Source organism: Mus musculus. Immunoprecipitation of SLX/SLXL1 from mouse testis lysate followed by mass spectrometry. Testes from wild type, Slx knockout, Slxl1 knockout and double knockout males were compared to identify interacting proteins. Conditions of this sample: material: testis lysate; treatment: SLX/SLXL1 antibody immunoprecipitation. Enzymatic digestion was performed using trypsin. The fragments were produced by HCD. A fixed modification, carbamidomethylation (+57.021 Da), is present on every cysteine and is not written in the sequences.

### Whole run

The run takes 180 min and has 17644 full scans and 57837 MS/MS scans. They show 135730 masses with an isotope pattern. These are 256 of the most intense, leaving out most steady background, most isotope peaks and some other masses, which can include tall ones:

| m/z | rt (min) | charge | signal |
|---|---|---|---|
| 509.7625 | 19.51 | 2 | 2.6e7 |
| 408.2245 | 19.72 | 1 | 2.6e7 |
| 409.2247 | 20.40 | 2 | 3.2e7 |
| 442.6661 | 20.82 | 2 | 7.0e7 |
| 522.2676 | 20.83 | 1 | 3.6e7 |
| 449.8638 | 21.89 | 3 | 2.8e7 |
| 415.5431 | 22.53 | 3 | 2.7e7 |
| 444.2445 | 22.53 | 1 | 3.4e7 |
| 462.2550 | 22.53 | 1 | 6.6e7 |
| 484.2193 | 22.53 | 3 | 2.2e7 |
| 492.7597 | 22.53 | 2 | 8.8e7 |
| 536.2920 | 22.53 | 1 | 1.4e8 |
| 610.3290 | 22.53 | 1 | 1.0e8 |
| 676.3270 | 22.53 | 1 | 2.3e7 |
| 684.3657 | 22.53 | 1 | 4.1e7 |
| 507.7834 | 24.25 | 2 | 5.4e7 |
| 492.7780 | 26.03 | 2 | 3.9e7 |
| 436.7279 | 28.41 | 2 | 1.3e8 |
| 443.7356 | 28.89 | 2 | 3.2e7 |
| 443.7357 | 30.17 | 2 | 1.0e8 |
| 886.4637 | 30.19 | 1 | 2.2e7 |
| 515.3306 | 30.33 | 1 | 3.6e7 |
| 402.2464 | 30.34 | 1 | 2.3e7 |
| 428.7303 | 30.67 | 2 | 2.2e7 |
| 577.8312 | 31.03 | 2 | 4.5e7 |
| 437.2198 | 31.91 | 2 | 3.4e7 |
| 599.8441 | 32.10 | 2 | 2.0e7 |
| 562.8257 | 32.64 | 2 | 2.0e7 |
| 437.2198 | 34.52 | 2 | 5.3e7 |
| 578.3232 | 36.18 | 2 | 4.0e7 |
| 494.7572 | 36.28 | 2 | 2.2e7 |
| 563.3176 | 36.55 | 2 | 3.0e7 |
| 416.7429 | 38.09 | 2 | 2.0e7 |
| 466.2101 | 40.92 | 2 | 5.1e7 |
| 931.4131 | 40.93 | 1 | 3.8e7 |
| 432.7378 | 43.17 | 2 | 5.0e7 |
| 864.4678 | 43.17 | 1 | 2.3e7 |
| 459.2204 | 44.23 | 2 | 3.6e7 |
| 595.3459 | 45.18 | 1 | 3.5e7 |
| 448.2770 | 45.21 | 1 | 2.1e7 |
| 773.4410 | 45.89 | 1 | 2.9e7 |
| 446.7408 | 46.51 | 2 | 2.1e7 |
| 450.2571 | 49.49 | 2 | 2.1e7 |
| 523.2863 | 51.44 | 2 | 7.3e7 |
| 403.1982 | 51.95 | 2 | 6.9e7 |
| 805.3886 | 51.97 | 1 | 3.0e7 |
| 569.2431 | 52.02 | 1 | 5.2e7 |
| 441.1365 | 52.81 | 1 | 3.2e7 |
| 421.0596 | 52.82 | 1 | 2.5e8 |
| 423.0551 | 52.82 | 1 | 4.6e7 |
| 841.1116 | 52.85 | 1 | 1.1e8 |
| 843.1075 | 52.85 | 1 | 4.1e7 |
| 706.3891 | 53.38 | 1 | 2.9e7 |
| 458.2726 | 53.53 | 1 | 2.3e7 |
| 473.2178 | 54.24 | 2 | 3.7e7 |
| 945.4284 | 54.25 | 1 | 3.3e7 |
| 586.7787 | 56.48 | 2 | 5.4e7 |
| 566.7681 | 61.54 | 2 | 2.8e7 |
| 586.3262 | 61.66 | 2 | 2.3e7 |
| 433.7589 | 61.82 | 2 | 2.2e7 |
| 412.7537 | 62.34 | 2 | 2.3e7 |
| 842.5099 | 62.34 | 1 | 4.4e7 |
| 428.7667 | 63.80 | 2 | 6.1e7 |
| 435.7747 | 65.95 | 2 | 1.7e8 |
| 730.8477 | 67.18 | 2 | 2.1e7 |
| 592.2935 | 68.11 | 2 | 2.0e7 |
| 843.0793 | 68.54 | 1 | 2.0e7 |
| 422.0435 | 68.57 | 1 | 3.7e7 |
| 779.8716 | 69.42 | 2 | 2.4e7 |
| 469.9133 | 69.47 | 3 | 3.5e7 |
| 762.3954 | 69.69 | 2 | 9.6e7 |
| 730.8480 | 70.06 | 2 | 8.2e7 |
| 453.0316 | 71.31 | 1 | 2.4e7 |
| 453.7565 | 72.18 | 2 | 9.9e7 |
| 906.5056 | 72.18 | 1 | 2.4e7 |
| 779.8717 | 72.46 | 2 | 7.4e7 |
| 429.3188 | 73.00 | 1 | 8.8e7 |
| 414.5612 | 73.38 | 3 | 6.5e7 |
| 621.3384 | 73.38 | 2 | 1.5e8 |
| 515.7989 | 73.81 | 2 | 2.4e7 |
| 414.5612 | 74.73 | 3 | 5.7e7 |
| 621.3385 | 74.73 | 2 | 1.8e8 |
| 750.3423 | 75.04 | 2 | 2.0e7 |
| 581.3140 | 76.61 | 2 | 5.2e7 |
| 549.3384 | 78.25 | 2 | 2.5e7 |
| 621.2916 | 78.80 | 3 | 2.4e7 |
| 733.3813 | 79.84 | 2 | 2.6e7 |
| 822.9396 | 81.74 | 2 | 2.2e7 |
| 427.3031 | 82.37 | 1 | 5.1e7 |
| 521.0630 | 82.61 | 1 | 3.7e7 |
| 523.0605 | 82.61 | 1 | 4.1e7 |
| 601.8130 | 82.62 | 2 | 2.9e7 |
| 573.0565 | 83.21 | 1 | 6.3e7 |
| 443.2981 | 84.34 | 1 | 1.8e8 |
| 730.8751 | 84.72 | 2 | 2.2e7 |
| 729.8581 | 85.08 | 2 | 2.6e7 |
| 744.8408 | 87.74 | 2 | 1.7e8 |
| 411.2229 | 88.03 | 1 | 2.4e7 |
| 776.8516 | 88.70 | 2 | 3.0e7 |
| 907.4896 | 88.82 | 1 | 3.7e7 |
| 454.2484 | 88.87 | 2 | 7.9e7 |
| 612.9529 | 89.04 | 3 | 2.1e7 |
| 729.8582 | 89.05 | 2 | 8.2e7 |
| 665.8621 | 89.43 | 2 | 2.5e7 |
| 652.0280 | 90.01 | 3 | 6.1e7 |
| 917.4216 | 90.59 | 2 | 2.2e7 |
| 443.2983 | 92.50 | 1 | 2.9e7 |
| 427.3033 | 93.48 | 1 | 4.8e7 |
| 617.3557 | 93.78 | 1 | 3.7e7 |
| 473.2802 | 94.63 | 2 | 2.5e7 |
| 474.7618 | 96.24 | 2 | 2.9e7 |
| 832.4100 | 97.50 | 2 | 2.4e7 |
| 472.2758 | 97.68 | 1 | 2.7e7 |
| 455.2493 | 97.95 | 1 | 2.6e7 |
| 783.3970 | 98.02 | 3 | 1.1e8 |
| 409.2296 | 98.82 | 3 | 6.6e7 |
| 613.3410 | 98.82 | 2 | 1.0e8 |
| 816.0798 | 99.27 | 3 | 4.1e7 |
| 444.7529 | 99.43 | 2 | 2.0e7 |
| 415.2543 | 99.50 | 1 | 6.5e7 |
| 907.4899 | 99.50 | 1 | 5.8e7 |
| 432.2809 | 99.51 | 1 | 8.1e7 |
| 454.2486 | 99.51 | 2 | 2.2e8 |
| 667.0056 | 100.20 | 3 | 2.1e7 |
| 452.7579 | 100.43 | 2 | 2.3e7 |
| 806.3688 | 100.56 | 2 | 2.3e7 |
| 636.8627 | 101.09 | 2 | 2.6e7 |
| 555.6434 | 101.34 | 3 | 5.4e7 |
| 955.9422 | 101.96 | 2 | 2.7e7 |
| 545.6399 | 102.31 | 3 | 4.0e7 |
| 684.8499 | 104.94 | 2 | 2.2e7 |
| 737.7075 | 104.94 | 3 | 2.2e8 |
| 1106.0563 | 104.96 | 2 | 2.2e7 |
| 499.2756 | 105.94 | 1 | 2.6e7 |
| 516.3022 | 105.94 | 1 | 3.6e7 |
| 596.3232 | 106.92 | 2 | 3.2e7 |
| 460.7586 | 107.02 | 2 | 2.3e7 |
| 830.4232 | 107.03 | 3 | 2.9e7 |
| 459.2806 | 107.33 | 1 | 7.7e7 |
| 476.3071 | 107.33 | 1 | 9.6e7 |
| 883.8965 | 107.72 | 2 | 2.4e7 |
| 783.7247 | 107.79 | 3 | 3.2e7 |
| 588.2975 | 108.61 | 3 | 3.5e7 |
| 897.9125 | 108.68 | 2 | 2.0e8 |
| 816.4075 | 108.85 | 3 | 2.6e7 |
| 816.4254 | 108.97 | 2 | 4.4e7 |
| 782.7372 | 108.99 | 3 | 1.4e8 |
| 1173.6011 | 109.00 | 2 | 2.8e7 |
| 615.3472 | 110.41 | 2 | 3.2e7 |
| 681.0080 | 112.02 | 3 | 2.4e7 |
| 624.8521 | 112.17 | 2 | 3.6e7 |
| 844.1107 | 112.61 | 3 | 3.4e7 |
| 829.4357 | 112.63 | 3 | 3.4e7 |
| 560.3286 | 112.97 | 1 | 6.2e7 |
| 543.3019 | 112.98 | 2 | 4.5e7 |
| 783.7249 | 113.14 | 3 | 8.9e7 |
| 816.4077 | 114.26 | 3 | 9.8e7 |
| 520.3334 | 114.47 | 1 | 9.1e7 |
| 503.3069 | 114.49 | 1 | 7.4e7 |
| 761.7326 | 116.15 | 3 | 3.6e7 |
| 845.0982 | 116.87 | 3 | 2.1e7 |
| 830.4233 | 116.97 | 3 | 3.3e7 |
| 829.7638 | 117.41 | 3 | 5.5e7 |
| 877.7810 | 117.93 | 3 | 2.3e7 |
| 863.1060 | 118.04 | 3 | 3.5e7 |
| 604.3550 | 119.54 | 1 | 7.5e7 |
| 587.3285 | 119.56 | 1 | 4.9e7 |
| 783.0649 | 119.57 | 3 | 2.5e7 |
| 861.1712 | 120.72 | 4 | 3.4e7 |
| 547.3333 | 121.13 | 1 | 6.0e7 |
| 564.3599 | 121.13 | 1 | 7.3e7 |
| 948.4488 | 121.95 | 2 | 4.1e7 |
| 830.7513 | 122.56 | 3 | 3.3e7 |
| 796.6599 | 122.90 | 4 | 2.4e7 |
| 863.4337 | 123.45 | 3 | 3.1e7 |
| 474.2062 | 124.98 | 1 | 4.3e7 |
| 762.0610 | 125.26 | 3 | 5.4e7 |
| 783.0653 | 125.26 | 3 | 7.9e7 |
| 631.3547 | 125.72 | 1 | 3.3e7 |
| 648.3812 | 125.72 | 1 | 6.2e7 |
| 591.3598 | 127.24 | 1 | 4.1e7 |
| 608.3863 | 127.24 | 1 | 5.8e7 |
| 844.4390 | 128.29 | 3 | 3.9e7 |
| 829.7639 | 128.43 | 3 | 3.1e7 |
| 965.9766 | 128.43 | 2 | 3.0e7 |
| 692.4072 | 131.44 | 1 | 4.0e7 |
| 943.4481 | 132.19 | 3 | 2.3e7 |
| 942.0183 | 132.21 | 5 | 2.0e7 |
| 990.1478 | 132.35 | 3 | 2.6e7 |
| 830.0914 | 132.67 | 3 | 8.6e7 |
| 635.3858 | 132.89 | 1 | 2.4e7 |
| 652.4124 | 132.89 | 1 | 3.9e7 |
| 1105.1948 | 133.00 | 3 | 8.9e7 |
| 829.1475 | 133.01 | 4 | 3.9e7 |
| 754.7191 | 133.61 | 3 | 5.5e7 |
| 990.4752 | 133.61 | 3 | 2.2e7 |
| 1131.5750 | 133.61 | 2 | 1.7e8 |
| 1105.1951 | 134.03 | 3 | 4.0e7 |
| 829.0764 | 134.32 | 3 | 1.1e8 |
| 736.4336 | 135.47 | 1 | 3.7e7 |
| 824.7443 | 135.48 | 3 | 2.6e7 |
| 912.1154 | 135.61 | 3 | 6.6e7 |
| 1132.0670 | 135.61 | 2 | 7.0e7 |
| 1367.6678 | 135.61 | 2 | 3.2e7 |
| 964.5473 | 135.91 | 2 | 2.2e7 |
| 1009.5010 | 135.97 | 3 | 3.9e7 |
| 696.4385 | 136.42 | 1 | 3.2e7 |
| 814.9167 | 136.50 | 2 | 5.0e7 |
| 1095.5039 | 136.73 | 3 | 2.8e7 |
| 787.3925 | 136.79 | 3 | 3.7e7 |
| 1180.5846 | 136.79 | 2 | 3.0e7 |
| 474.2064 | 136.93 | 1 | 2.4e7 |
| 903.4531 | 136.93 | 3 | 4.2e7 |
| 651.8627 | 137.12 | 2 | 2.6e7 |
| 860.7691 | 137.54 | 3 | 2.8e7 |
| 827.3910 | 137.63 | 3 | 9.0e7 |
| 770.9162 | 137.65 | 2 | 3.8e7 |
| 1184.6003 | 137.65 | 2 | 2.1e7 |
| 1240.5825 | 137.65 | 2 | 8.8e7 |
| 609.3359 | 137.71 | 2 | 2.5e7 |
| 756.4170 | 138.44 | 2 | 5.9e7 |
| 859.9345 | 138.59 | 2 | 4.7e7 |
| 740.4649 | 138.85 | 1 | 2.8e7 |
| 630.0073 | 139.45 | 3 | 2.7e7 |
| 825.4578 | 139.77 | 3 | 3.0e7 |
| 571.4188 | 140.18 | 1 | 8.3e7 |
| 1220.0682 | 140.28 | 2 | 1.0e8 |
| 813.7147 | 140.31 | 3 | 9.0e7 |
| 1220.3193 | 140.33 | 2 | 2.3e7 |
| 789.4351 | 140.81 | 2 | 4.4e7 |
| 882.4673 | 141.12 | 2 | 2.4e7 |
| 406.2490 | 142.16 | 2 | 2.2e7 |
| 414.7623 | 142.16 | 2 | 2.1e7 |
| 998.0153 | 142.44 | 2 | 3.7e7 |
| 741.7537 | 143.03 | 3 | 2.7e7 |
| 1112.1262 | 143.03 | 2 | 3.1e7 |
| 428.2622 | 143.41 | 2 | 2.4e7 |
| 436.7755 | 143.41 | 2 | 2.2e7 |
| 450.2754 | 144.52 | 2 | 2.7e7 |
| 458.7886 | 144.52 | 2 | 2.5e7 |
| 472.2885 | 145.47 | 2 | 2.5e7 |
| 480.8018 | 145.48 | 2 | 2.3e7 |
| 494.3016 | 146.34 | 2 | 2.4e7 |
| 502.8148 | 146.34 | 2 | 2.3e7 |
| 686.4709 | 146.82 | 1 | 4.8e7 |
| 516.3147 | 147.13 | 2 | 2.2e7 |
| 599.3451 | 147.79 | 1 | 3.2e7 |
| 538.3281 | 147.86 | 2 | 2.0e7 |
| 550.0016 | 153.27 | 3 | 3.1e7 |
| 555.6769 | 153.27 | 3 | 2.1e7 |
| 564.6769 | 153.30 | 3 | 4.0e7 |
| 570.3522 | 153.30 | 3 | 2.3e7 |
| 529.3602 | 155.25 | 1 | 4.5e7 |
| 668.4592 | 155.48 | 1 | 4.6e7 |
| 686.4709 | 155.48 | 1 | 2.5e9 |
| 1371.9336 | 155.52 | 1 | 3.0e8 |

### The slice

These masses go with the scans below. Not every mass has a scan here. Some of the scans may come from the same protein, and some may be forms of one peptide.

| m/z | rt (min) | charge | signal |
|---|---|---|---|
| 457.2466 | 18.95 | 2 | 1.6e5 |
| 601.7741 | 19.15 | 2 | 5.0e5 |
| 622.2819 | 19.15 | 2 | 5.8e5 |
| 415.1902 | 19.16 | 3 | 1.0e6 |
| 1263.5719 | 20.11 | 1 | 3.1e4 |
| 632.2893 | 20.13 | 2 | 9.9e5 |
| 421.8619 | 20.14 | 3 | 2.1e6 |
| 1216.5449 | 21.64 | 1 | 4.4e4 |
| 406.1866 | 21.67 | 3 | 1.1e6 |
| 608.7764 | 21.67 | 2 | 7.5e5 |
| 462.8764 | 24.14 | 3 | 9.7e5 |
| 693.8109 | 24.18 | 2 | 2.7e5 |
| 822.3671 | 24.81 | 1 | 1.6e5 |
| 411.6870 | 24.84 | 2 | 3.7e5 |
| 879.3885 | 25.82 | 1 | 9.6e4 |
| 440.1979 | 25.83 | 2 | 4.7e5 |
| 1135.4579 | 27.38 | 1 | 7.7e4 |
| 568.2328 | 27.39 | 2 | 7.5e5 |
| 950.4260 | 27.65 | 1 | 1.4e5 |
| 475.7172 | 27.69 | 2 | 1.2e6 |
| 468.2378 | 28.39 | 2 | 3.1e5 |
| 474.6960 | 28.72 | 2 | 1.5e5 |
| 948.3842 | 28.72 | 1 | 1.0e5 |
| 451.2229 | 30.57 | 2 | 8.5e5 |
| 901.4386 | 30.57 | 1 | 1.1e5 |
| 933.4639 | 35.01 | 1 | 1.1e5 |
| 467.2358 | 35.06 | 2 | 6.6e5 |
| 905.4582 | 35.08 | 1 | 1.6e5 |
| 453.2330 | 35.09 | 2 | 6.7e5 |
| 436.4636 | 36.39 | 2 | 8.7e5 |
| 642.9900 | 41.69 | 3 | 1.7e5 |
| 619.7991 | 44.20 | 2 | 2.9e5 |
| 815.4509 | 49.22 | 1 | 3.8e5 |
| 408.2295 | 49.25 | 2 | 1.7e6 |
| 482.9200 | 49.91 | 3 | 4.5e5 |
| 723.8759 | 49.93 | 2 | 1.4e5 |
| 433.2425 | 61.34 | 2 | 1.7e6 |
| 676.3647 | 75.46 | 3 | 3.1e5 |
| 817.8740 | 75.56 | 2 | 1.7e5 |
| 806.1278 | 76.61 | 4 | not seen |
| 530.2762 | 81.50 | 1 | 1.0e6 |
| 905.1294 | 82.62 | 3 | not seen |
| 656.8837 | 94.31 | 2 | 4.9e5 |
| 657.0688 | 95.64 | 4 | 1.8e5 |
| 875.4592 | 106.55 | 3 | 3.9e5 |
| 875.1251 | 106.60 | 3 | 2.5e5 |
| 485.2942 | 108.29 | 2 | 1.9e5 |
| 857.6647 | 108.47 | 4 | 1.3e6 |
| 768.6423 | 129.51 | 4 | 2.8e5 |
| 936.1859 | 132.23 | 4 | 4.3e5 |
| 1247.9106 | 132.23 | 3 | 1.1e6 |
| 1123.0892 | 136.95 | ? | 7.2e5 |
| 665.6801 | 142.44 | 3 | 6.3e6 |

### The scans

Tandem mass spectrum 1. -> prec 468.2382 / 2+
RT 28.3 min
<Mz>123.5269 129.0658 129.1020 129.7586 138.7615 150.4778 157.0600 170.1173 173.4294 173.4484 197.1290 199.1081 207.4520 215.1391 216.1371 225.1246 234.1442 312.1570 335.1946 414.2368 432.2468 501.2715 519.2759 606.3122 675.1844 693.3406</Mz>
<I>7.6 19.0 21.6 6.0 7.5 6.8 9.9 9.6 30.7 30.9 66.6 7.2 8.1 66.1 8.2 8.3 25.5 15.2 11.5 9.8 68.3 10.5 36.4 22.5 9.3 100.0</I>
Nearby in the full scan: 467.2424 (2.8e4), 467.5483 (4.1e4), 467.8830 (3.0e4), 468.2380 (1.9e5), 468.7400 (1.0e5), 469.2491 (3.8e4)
Putative IDs:
1. EISSSPTSK (prob. 99%)
Peak annotations:
y7	693.3406
y4	432.2468
a2	215.1391
y5	519.2759
y2	234.1442
y6	606.3122
y1-H2O	129.1020
b3-H2O	312.1570
y3	335.1946
y5-H2O	501.2715
y4-H2O	414.2368
b2-H2O	225.1246
y2-H2O	216.1371
int. PT	199.1081

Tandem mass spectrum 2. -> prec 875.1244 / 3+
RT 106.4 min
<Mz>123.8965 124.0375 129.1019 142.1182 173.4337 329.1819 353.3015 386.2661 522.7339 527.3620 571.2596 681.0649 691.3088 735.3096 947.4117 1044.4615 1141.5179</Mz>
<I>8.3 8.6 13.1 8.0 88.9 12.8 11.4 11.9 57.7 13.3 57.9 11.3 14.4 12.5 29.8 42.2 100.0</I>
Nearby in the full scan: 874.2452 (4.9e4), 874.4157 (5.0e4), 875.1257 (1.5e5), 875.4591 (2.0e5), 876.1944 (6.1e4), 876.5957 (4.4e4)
Putative IDs:
1. SLQLLKPSNLSSLTPPPDSDSSPSR (prob. 60%)
Peak annotations:
y11	1141.5179
y11²⁺	571.2596
y10²⁺	522.7339
y10	1044.4615
y9	947.4117
b3	329.1819

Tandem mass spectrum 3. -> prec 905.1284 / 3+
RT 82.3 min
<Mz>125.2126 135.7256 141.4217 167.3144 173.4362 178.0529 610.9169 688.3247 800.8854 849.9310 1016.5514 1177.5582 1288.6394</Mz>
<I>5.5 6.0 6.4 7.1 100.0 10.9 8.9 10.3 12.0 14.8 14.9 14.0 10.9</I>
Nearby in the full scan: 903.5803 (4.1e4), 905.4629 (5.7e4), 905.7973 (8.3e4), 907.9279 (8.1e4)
Putative IDs:
1. KPSDLQFVTPPPQTPSQSSTVDQTK (prob. 60%)
Peak annotations:
b9	1016.5514
y11	1177.5582
y15²⁺	800.8854

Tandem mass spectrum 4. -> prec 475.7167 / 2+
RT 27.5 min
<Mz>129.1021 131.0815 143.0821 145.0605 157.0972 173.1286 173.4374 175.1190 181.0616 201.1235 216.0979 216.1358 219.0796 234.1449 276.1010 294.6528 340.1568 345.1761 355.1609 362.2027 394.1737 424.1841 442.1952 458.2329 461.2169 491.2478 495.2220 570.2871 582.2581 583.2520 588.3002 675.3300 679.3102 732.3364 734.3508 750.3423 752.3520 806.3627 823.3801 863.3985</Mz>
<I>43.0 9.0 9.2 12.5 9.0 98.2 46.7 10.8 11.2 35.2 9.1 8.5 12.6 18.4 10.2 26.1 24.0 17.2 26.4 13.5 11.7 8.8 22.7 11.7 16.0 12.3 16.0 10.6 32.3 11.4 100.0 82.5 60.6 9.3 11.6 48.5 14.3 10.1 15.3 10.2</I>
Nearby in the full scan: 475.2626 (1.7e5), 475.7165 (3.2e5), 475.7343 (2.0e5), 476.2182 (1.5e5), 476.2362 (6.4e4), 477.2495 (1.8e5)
Putative IDs:
1. SGMSPEQSK (prob. 99%)
Peak annotations:
y5	588.3002
y6	675.3300
y1-H2O	129.1021
int. PEQ	355.1609
y5²⁺	294.6528
int. SPEQ	442.1952
y2	234.1449
y3-NH3	345.1761
y3	362.2027
b2	145.0605
y4	491.2478
y5-H2O	570.2871
b3	276.1010
y8	863.3985
y7	806.3627
y2-H2O	216.1358

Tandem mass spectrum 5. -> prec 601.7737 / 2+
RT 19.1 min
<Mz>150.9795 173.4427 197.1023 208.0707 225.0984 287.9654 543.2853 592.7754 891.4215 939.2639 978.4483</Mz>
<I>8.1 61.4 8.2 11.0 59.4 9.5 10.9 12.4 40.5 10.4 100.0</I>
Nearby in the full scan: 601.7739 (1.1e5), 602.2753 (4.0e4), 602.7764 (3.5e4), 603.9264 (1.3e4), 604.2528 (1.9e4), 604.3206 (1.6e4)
Putative IDs:
1. SHSSSSSPSPSR (prob. 90%)
Peak annotations:
y10	978.4483
b2	225.0984
y9	891.4215
precursor-H2O²⁺	592.7754
y5	543.2853
a2	197.1023

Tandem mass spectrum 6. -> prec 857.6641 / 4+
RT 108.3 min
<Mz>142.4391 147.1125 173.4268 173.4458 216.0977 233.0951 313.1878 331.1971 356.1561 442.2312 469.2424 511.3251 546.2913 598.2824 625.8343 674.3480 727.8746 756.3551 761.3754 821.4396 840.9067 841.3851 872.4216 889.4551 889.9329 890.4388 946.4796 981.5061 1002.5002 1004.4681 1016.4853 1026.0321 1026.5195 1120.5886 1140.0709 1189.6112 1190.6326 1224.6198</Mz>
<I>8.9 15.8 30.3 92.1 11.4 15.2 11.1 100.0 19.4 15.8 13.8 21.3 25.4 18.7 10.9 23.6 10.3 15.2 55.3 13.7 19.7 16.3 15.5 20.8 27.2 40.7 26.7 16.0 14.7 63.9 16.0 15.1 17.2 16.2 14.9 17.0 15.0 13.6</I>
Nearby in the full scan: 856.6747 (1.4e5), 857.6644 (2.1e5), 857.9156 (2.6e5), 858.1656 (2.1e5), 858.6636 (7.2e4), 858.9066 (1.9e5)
Putative IDs:
1. EMPGSNIESSPEVEERPAVLSALDQSQSQPSK with an M+1 precursor (prob. 55%)
Peak annotations:
y3	331.1971
y9	1004.4681
y7	761.3754
y5	546.2913
y6	674.3480
y8	889.4551
int. PGSN	356.1561
int. PGSNIE	598.2824
y19-H2O²⁺	1026.5195
y22-NH3²⁺	1189.6112
y1	147.1125
y4-NH3	442.2312
y8-NH3	872.4216
a2	233.0951
int. PGSNI	469.2424
int. QS	216.0977
y3-H2O	313.1878

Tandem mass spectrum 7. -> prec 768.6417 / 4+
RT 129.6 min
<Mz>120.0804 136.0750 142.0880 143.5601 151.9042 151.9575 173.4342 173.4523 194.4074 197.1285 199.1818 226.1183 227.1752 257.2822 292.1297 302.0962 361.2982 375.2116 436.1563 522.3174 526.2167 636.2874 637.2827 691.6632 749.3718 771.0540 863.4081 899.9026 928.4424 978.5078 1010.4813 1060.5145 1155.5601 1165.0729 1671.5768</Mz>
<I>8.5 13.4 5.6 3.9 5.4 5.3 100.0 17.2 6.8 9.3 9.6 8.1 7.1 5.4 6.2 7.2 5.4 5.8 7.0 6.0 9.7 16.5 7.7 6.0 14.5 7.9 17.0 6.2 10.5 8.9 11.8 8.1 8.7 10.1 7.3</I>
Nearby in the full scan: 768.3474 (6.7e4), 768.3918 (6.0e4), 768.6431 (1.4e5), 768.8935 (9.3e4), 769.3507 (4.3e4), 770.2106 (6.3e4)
Putative IDs:
1. ILYQPQPIYVFSDTHLQDFNELPHR with an M+1 precursor (prob. 60%)
Peak annotations:
Imm-Y	136.0750
y8-NH3	1010.4813
y15²⁺	928.4424
a2	199.1818
y9	1155.5601
Imm-F	120.0804
b2	227.1752
y4	522.3174

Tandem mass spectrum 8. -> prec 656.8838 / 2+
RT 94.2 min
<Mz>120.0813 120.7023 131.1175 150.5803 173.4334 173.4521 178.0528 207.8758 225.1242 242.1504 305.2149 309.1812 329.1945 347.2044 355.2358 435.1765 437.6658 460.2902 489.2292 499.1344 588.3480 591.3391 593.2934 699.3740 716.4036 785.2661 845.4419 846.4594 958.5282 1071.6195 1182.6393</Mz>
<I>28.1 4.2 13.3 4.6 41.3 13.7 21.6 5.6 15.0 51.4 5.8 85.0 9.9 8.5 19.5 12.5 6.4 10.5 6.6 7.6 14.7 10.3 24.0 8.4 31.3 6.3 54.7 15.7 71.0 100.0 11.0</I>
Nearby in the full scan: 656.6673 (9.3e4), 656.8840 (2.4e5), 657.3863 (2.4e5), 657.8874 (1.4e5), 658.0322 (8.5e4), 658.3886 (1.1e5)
Putative IDs:
1. IQLLEQQLATR (prob. 99%)
Peak annotations:
y9	1071.6195
y8	958.5282
y7	845.4419
b2	242.1504
y6	716.4036
b3	355.2358
b2-NH3	225.1242
y5	588.3480
y10-NH3	1182.6393
y4	460.2902
y10-H2O²⁺	591.3391
y3-H2O	329.1945
y3	347.2044
y6-NH3	699.3740

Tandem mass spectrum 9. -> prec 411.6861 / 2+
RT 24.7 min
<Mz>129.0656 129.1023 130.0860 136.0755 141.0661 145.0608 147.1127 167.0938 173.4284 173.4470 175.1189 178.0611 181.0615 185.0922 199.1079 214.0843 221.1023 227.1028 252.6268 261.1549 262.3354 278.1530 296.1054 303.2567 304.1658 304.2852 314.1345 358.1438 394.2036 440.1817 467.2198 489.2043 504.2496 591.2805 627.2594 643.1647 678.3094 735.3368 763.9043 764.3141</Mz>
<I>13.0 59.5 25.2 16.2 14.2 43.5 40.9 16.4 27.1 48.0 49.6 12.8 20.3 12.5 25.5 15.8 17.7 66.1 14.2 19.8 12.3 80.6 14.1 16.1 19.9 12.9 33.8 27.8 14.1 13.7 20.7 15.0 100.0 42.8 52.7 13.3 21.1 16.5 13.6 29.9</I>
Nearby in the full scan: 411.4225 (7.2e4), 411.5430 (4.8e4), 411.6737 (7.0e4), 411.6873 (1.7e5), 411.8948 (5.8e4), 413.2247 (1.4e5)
Putative IDs:
1. SGSSPEMK (prob. 99%)
Peak annotations:
y4	504.2496
y2	278.1530
y1-H2O	129.1023
b2	145.0608
y5	591.2805
y1	147.1127
int. SPE	314.1345
int. PEM	358.1438
y1-NH3	130.0860
y6	678.3094
y7	735.3368
b3-H2O	214.0843
y4²⁺	252.6268

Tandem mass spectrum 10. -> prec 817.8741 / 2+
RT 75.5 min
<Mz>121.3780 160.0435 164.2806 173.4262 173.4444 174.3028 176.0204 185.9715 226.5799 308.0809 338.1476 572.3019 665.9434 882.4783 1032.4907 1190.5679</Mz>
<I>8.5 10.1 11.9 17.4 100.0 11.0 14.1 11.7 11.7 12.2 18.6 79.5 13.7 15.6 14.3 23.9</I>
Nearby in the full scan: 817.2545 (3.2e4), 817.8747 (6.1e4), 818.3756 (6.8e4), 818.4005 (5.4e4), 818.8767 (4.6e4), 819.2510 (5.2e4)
Putative IDs:
1. DSLESDSESLPQEAK (prob. 60%)
Peak annotations:
y5	572.3019
y11	1190.5679

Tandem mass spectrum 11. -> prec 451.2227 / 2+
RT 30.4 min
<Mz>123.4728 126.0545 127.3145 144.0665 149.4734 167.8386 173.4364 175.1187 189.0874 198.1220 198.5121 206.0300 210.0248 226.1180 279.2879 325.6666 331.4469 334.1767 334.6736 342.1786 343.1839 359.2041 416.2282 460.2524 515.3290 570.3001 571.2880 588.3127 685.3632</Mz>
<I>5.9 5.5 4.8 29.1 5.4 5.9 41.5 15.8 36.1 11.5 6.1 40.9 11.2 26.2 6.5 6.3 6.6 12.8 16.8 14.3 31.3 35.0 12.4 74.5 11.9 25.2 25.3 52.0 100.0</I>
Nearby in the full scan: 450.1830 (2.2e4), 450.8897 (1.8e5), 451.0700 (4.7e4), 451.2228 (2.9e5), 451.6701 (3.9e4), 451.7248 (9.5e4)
Putative IDs:
1. DTPQTPSR (prob. 99%)
Peak annotations:
y6	685.3632
y4	460.2524
y5	588.3127
a2	189.0874
y3	359.2041
y6²⁺	343.1839
int. PQ	226.1180
y5-NH3	571.2880
y5-H2O	570.3001
y6-NH3²⁺	334.6736
y1	175.1187
y3-NH3	342.1786
y6-H2O²⁺	334.1767
int. PQ-CO	198.1220

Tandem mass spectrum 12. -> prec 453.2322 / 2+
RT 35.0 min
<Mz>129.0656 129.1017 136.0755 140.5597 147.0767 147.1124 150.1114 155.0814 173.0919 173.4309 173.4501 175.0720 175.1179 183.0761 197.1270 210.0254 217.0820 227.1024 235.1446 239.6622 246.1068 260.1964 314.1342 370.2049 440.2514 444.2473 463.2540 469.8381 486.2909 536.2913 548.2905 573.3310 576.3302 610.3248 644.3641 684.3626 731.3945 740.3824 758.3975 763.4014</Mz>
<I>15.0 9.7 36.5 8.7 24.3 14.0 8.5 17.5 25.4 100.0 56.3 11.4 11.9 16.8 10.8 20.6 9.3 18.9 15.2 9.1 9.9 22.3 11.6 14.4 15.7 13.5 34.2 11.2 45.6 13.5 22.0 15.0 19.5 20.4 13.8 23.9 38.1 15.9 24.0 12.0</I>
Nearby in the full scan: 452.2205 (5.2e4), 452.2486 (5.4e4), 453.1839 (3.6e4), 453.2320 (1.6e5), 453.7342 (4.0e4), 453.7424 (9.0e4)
Putative IDs:
1. SSSASPELK (prob. 99%)
Peak annotations:
y4	486.2909
y7	731.3945
a2	147.0767
y2	260.1964
y5	573.3310
y1	147.1124
y6	644.3641
int. SPE	314.1342
b2	175.0720
int. SSA	246.1068
y1-H2O	129.1017

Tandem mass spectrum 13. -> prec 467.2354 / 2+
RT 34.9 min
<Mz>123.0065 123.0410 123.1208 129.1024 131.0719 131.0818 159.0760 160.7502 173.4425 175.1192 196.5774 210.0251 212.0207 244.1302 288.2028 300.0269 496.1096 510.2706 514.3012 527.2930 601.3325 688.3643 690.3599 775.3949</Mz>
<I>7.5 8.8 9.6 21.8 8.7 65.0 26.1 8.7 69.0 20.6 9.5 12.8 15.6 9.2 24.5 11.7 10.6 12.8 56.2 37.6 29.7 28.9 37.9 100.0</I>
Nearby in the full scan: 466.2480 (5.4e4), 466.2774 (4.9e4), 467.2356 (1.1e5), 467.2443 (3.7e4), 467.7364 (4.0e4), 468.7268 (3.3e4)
Putative IDs:
1. SASSSPEIR (prob. 99%)
Peak annotations:
y7	775.3949
a2	131.0818
y4	514.3012
y5	601.3325
y6	688.3643
b2	159.0760
y2	288.2028
y1	175.1192

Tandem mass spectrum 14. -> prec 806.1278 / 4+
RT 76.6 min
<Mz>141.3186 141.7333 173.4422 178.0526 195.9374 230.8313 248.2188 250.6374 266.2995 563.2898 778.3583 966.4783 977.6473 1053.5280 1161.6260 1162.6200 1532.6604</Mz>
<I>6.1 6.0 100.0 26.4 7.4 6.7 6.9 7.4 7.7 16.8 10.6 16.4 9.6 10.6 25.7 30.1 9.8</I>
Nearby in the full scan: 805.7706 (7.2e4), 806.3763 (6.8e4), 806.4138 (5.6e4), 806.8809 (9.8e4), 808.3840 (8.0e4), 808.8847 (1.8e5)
Putative IDs: unknown

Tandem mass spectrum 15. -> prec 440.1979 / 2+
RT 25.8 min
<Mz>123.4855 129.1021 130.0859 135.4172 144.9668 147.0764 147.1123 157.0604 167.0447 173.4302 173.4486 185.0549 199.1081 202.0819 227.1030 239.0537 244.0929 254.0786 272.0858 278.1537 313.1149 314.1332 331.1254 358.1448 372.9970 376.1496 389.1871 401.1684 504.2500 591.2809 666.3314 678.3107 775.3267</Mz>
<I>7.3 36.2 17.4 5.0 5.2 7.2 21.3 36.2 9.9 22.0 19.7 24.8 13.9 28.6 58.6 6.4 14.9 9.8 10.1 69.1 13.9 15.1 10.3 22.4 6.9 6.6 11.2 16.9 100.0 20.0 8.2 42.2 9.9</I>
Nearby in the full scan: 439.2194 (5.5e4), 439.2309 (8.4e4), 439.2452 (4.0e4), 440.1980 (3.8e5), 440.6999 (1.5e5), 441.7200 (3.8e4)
Putative IDs:
1. SNSSPEMK (prob. 99%)
Peak annotations:
y4	504.2500
y2	278.1537
int. PE	227.1030
y6	678.3107
y1-H2O	129.1021
b2	202.0819
b2-NH3	185.0549
int. PEM	358.1448
y1	147.1123
y5	591.2809
y1-NH3	130.0859
int. SSPE	401.1684
int. SPE	314.1332
int. PE-CO	199.1081
y3-H2O	389.1871
b3-NH3	272.0858
y7-NH3	775.3267
b4	376.1496

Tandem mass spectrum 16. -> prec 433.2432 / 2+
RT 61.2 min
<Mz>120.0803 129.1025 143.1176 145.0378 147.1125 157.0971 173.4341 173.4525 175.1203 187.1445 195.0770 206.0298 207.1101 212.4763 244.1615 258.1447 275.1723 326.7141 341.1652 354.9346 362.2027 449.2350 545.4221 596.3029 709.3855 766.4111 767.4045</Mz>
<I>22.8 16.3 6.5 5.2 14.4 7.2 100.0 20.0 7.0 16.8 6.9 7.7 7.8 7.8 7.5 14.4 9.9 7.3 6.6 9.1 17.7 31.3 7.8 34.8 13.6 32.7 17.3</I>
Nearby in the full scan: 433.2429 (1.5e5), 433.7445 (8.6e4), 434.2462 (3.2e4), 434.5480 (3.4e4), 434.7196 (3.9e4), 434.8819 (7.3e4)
Putative IDs:
1. VGLFSSQK (prob. 99%)
Peak annotations:
y5	596.3029
y7	766.4111
y4	449.2350
Imm-F	120.0803
y3	362.2027
a2	129.1025
y1	147.1125
y2-NH3	258.1447
y6	709.3855
y2	275.1723
b2	157.0971

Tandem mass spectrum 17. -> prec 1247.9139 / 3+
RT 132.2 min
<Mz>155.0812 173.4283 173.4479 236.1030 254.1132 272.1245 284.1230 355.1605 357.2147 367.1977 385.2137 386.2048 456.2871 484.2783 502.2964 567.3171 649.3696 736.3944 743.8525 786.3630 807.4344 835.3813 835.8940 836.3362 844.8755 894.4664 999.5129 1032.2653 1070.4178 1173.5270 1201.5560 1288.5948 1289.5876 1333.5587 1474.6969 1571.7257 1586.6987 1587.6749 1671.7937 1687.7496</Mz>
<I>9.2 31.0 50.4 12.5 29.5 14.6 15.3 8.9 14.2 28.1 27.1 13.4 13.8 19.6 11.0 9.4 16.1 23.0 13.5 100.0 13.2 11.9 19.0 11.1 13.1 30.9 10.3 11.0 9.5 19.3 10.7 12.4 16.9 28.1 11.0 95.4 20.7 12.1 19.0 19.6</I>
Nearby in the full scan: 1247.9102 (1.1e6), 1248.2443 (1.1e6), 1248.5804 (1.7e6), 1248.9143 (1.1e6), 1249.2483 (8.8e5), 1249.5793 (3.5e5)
Putative IDs:
1. DSPTGSSGSFHLCPGVTPSSIVPGESCFSASFVQQK (prob. 90%)
Peak annotations:
y14²⁺	786.3630
y14	1571.7257
y8	894.4664
b13	1333.5587
y6	736.3944
b16	1586.6987
int. PSSIV	484.2783
b17	1687.7496
b12	1173.5270
y15²⁺	835.8940
y11 M+1	1289.5876
y5	649.3696
int. PGE	284.1230
a3	272.1245
y3-NH3	386.2048
y7	807.4344
y11	1288.5948
b17-H2O²⁺	835.3813
y4	502.2964
y27-H2O²⁺	1474.6969
y10	1201.5560
int. PG	155.0812

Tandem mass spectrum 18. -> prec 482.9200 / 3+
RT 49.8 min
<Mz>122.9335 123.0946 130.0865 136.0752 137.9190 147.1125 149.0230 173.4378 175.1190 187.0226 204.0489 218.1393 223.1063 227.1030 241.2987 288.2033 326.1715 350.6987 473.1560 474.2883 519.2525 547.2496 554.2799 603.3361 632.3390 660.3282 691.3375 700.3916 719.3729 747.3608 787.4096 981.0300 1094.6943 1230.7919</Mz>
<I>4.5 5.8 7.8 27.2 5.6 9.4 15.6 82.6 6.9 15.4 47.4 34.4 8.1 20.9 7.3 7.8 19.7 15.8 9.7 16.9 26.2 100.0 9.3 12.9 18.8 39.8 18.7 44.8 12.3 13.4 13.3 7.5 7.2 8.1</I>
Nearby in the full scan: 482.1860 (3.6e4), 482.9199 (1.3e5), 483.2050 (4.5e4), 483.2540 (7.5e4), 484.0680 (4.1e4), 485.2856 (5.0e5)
Putative IDs:
1. RSSSELSPEVVEK (prob. 99%)
Peak annotations:
b5	547.2496
y6	700.3916
b6	660.3282
a5	519.2525
int. PEV	326.1715
a6	632.3390
y4	474.2883
y6²⁺	350.6987
b7	747.3608
y7	787.4096
y5	603.3361
y1	147.1125
int. PEVVE	554.2799
y1-NH3	130.0865

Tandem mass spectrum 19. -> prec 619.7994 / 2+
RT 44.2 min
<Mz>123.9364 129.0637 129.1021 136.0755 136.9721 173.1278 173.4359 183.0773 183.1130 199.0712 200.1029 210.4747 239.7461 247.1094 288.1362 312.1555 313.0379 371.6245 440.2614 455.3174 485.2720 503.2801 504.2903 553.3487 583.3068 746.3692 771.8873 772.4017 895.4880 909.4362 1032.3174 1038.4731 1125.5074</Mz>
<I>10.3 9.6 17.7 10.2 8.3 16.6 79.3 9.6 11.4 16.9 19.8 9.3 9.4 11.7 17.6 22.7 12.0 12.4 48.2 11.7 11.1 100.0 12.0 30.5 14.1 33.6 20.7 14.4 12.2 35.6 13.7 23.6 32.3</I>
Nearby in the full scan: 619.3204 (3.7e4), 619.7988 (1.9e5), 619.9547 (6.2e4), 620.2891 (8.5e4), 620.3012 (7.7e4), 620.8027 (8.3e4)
Putative IDs:
1. LSEYNEPGTTK (prob. 99%)
Peak annotations:
y5	503.2801
y8	909.4362
y7	746.3692
y10	1125.5074
y9	1038.4731
b3-H2O	312.1555
y1-H2O	129.1021
a2	173.1278
b2-H2O	183.1130
y5-H2O	485.2720
Imm-Y	136.0755

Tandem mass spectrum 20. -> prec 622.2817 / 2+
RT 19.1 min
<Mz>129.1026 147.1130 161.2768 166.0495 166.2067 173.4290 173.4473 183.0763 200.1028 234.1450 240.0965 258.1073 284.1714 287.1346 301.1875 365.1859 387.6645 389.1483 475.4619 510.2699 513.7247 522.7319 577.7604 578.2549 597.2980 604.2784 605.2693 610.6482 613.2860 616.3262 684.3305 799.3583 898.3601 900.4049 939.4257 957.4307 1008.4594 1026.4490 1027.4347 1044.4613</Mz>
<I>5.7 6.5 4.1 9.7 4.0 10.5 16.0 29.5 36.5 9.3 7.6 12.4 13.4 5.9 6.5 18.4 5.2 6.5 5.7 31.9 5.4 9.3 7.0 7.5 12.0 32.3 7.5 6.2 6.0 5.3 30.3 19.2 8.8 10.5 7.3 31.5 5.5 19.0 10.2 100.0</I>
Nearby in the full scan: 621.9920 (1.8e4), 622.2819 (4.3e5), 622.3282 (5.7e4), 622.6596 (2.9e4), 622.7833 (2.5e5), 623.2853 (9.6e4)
Putative IDs:
1. AQSGTDSSPEHK (prob. 99%)
Peak annotations:
y10	1044.4613
b2	200.1028
y4	510.2699
y9	957.4307
y6	684.3305
b2-NH3	183.0763
y7	799.3583
y10-H2O	1026.4490
y2	284.1714
y5	597.2980
y8	900.4049
y10-NH3	1027.4347
y10²⁺	522.7319
y11-NH3²⁺	578.2549
y11-H2O²⁺	577.7604
y1	147.1130
b3	287.1346
y1-H2O	129.1026
y10-H2O²⁺	513.7247

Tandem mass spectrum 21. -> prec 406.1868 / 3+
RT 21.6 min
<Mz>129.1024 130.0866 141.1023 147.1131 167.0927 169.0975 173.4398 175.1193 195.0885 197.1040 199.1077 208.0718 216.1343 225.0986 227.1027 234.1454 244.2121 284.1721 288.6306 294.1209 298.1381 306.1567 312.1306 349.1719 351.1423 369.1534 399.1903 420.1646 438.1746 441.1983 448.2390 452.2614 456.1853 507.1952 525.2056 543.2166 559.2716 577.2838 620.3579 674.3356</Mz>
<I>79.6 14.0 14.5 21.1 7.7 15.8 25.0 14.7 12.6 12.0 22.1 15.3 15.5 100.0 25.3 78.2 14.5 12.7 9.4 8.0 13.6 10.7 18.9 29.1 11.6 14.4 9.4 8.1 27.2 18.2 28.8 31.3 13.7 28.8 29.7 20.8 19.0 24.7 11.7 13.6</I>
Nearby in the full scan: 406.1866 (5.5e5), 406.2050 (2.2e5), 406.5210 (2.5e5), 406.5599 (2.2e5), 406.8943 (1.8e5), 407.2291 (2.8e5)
Putative IDs:
1. SHSGSSPEVDSK (prob. 99%)
Peak annotations:
b2	225.0986
y1-H2O	129.1024
y2	234.1454
b6-H2O	525.2056
y3	349.1719
y4	448.2390
b5-H2O	438.1746
int. PE	227.1027
y5	577.2838
int. PE-CO	199.1077
y1	147.1131
b6	543.2166
y5-H2O	559.2716
b3	312.1306
int. PEVD	441.1983
y2-H2O	216.1343
b4	369.1534
y1-NH3	130.0866
b5	456.1853
y6	674.3356
a2	197.1040
b4-H2O	351.1423
b3-H2O	294.1209

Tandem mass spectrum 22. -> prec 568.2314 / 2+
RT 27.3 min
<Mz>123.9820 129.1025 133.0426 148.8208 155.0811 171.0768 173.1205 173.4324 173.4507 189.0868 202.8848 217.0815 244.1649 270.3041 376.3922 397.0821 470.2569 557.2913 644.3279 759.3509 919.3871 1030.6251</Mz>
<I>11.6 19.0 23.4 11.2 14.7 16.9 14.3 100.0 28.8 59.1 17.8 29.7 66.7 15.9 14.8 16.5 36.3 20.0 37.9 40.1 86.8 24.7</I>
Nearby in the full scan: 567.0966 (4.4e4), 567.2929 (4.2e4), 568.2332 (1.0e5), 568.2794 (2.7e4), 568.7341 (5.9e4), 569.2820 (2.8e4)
Putative IDs:
1. SECDSSPEPK (prob. 99%)
Peak annotations:
y8	919.3871
y2	244.1649
a2	189.0868
y7	759.3509
y6	644.3279
y4	470.2569
b2	217.0815
Imm-C(cam)	133.0426
y5	557.2913
y1-H2O	129.1025

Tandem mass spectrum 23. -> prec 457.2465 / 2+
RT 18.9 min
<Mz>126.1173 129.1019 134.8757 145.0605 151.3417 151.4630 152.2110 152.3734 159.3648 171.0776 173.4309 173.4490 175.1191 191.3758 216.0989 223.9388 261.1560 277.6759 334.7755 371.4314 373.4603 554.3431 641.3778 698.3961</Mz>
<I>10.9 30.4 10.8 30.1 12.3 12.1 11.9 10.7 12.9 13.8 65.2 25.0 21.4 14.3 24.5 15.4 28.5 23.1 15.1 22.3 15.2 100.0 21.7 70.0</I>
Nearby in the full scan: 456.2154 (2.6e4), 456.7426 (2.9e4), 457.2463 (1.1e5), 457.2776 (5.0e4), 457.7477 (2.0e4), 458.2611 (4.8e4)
Putative IDs:
1. SGAGSPPGKR (prob. 99%)
Peak annotations:
y5	554.3431
y7	698.3961
b2	145.0605
b3	216.0989
y5²⁺	277.6759
y6	641.3778
y1	175.1191

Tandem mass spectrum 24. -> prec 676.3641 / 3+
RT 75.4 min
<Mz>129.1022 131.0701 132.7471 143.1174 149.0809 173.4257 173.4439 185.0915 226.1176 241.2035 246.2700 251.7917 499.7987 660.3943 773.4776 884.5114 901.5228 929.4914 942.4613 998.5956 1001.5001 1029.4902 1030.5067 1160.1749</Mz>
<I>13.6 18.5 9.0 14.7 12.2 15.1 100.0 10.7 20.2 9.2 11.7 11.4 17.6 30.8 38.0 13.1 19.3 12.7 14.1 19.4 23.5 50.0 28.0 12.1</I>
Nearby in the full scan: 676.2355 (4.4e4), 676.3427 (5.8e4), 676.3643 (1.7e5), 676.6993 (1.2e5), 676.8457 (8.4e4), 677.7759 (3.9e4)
Putative IDs:
1. GLQERPSSSSPQLTVDVVK (prob. 90%)
Peak annotations:
b10	1029.4902
y7	773.4776
y6	660.3943
a10	1001.5001
int. PQ	226.1176
y9	998.5956
y8	901.5228
y9²⁺	499.7987
a2	143.1174
b9	942.4613
y1-H2O	129.1022
y8-NH3	884.5114
int. PS	185.0915

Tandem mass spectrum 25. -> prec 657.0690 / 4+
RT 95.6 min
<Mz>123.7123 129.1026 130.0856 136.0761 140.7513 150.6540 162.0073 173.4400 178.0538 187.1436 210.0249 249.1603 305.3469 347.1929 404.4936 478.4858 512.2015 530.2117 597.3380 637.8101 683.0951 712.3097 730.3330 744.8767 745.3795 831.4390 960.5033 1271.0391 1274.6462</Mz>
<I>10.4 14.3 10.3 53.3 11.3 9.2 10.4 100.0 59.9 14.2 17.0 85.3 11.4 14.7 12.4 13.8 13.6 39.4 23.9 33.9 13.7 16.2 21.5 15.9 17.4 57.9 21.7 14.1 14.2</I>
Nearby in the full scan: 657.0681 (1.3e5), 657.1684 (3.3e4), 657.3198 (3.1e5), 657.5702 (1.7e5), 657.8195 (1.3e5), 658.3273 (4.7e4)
Putative IDs:
1. YIPSETDLSMTLDAQEPHHLAEK (prob. 90%)
Peak annotations:
a2	249.1603
y7	831.4390
Imm-Y	136.0761
int. PSETD	530.2117
y11²⁺	637.8101
y5	597.3380
y8	960.5033
y13²⁺ M+1	745.3795
y13²⁺	744.8767
y3	347.1929
y1-H2O	129.1026
y1-NH3	130.0856

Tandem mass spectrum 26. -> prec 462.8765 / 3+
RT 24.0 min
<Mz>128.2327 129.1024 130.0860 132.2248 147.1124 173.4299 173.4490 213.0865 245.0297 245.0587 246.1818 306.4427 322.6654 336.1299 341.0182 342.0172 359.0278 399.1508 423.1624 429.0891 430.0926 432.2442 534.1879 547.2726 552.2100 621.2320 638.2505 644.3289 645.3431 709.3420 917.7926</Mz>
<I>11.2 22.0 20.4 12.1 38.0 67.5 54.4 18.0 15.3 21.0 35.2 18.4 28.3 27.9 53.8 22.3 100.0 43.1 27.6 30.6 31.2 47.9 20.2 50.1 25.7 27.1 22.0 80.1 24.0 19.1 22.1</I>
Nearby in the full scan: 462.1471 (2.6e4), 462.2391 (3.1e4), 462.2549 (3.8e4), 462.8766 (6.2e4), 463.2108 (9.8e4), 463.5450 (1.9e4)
Putative IDs:
1. QSHSESSPDGEVK (prob. 90%)
Peak annotations:
y6	644.3289
y5	547.2726
y4	432.2442
int. PDGE	399.1508
y1	147.1124
y2	246.1818
y6²⁺	322.6654
b3-NH3	336.1299
b4-NH3	423.1624
b5-NH3	552.2100
y1-H2O	129.1024
b6-H2O	638.2505
y1-NH3	130.0860

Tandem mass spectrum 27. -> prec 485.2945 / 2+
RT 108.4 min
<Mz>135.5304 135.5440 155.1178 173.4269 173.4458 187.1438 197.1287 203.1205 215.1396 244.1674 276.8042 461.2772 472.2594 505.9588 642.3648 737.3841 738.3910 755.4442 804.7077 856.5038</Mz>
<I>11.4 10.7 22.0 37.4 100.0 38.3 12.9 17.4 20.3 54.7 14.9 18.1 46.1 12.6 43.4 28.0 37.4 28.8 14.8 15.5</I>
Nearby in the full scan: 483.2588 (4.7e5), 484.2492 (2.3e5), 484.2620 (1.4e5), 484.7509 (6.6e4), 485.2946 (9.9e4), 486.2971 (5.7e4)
Putative IDs:
1. LTLGLPMPK (prob. 99%)
Peak annotations:
y2	244.1674
y4	472.2594
y6	642.3648
a2	187.1438
y7	755.4442
b2	215.1396
y8	856.5038
b2-H2O	197.1287

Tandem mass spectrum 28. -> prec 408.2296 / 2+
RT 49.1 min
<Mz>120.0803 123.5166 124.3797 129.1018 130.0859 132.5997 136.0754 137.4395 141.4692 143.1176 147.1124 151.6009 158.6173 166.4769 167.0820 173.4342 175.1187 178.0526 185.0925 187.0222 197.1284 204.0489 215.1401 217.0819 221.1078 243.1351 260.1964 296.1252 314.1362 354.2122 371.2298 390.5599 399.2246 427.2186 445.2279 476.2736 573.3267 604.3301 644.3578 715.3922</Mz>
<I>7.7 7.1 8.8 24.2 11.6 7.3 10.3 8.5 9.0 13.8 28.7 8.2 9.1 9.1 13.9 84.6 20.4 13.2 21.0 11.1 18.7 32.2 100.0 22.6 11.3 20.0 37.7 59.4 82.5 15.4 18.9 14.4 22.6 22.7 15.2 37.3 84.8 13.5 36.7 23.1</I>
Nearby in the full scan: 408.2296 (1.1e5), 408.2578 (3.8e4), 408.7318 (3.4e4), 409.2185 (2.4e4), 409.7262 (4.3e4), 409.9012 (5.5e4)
Putative IDs:
1. LEPSELK (prob. 95%)
Peak annotations:
a2	215.1401
y5	573.3267
int. EPS	314.1362
int. EPS-H2O	296.1252
y2	260.1964
y4	476.2736
y1	147.1124
y1-H2O	129.1018
b4	427.2186
precursor-H2O²⁺	399.2246
b2	243.1351
y3-H2O	371.2298
y1-NH3	130.0859

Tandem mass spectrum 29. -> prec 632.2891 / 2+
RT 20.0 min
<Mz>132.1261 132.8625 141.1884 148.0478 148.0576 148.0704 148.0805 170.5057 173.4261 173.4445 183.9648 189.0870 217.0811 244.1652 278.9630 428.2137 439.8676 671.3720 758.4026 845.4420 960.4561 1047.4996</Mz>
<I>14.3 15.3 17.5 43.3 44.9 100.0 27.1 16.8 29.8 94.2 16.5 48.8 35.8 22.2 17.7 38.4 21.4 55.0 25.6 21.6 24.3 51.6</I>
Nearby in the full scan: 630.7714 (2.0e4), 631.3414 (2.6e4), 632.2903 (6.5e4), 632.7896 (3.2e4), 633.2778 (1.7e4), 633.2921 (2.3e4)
Putative IDs:
1. SESDSSPDSKPK (prob. 99%)
Peak annotations:
y6	671.3720
y10	1047.4996
a2	189.0870
int. PDSK	428.2137
b2	217.0811
y7	758.4026
y9	960.4561
y2	244.1652
y8	845.4420

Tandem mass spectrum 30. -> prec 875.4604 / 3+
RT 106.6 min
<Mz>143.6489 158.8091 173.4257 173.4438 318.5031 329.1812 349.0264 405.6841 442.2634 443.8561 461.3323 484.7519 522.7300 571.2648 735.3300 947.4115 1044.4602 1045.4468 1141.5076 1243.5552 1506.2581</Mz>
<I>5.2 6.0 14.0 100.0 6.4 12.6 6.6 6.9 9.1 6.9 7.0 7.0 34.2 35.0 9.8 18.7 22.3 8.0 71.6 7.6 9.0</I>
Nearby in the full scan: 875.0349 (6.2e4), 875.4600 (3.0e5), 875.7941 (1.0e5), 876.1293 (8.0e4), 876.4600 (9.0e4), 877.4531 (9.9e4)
Putative IDs:
1. SLQLLKPSNLSSLTPPPDSDSSPSR with an M+1 precursor (prob. 90%)
Peak annotations:
y11	1141.5076
y11²⁺	571.2648
y10²⁺	522.7300
y10	1044.4602
y9	947.4115
b3	329.1812
y7	735.3300
b4	442.2634

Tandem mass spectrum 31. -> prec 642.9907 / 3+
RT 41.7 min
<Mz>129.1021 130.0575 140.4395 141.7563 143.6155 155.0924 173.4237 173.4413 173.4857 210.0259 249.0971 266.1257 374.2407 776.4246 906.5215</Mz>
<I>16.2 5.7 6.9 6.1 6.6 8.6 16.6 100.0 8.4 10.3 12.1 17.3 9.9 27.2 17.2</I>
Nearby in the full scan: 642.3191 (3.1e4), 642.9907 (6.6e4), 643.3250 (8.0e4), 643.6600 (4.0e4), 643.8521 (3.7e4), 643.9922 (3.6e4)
Putative IDs:
1. HQPTSNQNNPANHLNLK (prob. 60%)
Peak annotations:
b2	266.1257
y8	906.5215
y1-H2O	129.1021
b2-NH3	249.0971
y3	374.2407

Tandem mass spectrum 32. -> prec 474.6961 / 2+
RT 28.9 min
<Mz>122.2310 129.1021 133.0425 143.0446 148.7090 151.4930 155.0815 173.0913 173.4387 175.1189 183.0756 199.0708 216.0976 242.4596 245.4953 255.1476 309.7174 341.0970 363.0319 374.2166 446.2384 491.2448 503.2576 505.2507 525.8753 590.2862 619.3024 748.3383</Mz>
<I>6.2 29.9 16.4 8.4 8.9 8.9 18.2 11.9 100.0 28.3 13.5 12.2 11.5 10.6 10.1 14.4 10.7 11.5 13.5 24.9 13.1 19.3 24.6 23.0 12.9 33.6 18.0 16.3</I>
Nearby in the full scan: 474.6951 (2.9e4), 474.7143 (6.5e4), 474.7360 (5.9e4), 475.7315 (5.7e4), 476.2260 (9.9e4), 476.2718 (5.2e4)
Putative IDs:
1. (-17.03)-QSCSGSSPR (prob. 99%)
Peak annotations:
y6	590.2862
y1	175.1189
y5	503.2576
Imm-C(cam)	133.0425
y2-NH3	255.1476
y4	446.2384
b2	199.0708
b3-H2O	341.0970

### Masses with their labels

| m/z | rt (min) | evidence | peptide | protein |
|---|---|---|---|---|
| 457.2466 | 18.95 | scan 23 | SGAGSPPGKR | Srrm2 |
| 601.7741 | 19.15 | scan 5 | SHSSSSSPSPSR | Srrm2 |
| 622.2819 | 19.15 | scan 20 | AQSGTDSSPEHK | Srrm2 |
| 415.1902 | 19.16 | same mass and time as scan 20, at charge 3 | AQSGTDSSPEHK | Srrm2 |
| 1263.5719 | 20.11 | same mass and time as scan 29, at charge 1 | SESDSSPDSKPK | Srrm2 |
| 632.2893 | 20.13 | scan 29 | SESDSSPDSKPK | Srrm2 |
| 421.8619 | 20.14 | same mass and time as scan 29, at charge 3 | SESDSSPDSKPK | Srrm2 |
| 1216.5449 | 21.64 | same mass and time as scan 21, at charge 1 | SHSGSSPEVDSK | Srrm2 |
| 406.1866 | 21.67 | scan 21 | SHSGSSPEVDSK | Srrm2 |
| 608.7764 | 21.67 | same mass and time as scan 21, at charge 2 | SHSGSSPEVDSK | Srrm2 |
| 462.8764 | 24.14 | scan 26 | QSHSESSPDGEVK | Srrm2 |
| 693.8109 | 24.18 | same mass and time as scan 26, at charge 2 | QSHSESSPDGEVK | Srrm2 |
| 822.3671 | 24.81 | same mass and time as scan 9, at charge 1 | SGSSPEMK | Srrm2 |
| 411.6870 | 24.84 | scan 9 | SGSSPEMK | Srrm2 |
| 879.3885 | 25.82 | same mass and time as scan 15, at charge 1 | SNSSPEMK | Srrm2 |
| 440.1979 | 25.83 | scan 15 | SNSSPEMK | Srrm2 |
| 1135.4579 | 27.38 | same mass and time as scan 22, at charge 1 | SECDSSPEPK | Srrm2 |
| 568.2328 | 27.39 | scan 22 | SECDSSPEPK | Srrm2 |
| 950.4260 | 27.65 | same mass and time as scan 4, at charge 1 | SGMSPEQSK | Srrm2 |
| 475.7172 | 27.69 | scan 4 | SGMSPEQSK | Srrm2 |
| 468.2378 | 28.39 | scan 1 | EISSSPTSK | Srrm2 |
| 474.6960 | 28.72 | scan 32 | (-17.03)-QSCSGSSPR | Srrm2 |
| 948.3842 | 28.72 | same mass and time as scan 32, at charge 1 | (-17.03)-QSCSGSSPR | Srrm2 |
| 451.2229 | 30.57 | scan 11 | DTPQTPSR | Srrm2 |
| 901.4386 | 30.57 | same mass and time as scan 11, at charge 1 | DTPQTPSR | Srrm2 |
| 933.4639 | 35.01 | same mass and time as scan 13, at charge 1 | SASSSPEIR | Srrm2 |
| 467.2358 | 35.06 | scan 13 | SASSSPEIR | Srrm2 |
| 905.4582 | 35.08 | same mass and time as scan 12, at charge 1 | SSSASPELK | Srrm2 |
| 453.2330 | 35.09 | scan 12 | SSSASPELK | Srrm2 |
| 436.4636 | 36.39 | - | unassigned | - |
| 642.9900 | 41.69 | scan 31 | HQPTSNQNNPANHLNLK (uncertain) | Ccser2, if the peptide is right |
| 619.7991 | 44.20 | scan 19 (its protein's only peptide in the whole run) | LSEYNEPGTTK | Lypd10 (rests on one peptide) |
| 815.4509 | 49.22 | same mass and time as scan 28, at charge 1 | LEPSELK | Srrm2 |
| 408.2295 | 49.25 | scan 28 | LEPSELK | Srrm2 |
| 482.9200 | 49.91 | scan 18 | RSSSELSPEVVEK | Srrm2 |
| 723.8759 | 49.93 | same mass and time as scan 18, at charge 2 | RSSSELSPEVVEK | Srrm2 |
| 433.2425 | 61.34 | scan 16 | VGLFSSQK | Srrm2 |
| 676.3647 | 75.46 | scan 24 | GLQERPSSSSPQLTVDVVK | Ccser2 |
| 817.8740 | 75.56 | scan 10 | DSLESDSESLPQEAK (uncertain) | Jhy, if the peptide is right |
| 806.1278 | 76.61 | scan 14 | unassigned | - |
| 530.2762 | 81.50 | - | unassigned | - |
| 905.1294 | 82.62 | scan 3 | KPSDLQFVTPPPQTPSQSSTVDQTK (uncertain) | Ccser2, if the peptide is right |
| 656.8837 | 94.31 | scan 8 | IQLLEQQLATR | Ccser2 |
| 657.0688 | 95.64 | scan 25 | YIPSETDLSMTLDAQEPHHLAEK | Ccser2 |
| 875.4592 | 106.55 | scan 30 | SLQLLKPSNLSSLTPPPDSDSSPSR with an M+1 precursor | Ccser2 |
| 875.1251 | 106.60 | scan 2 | SLQLLKPSNLSSLTPPPDSDSSPSR (uncertain) | Ccser2, if the peptide is right |
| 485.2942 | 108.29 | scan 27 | LTLGLPMPK | Jhy |
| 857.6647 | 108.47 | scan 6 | EMPGSNIESSPEVEERPAVLSALDQSQSQPSK with an M+1 precursor (uncertain) | Srrm2, if the peptide is right |
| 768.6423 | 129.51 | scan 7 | ILYQPQPIYVFSDTHLQDFNELPHR with an M+1 precursor (uncertain) | Jhy, if the peptide is right |
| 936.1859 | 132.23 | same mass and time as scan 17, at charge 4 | DSPTGSSGSFHLCPGVTPSSIVPGESCFSASFVQQK | Srrm2 |
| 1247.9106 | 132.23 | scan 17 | DSPTGSSGSFHLCPGVTPSSIVPGESCFSASFVQQK | Srrm2 |
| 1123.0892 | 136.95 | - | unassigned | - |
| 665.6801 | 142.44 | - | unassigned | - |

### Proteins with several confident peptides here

- Scans 1, 4, 5, 9, 11, 12, 13, 15, 16, 17, 18, 20, 21, 22, 23, 26, 28, 29 and 32: 19 peptides of Serine/arginine repetitive matrix protein 2 (Srrm2, Q8BTI8). These scans cover residues 450-458, 741-748, 845-857, 864-872, 903-914, 992-1027, 1094-1102, 1124-1130, 1175-1184, 1337-1357, 1376-1384, 1424-1431, 1434-1443, 1513-1524, 1533-1544, 1554-1561, 1570-1581 and 1665-1673 of its 2703 residues. Scan 6 may belong here too.
- Scans 8, 24, 25 and 30: 4 peptides of Coiled-coil serine rich 2 (Ccser2, A0A286YEB1). These scans cover residues 74-84, 171-212 and 249-273 of its 375 residues. Scans 2, 3 and 31 may belong here too.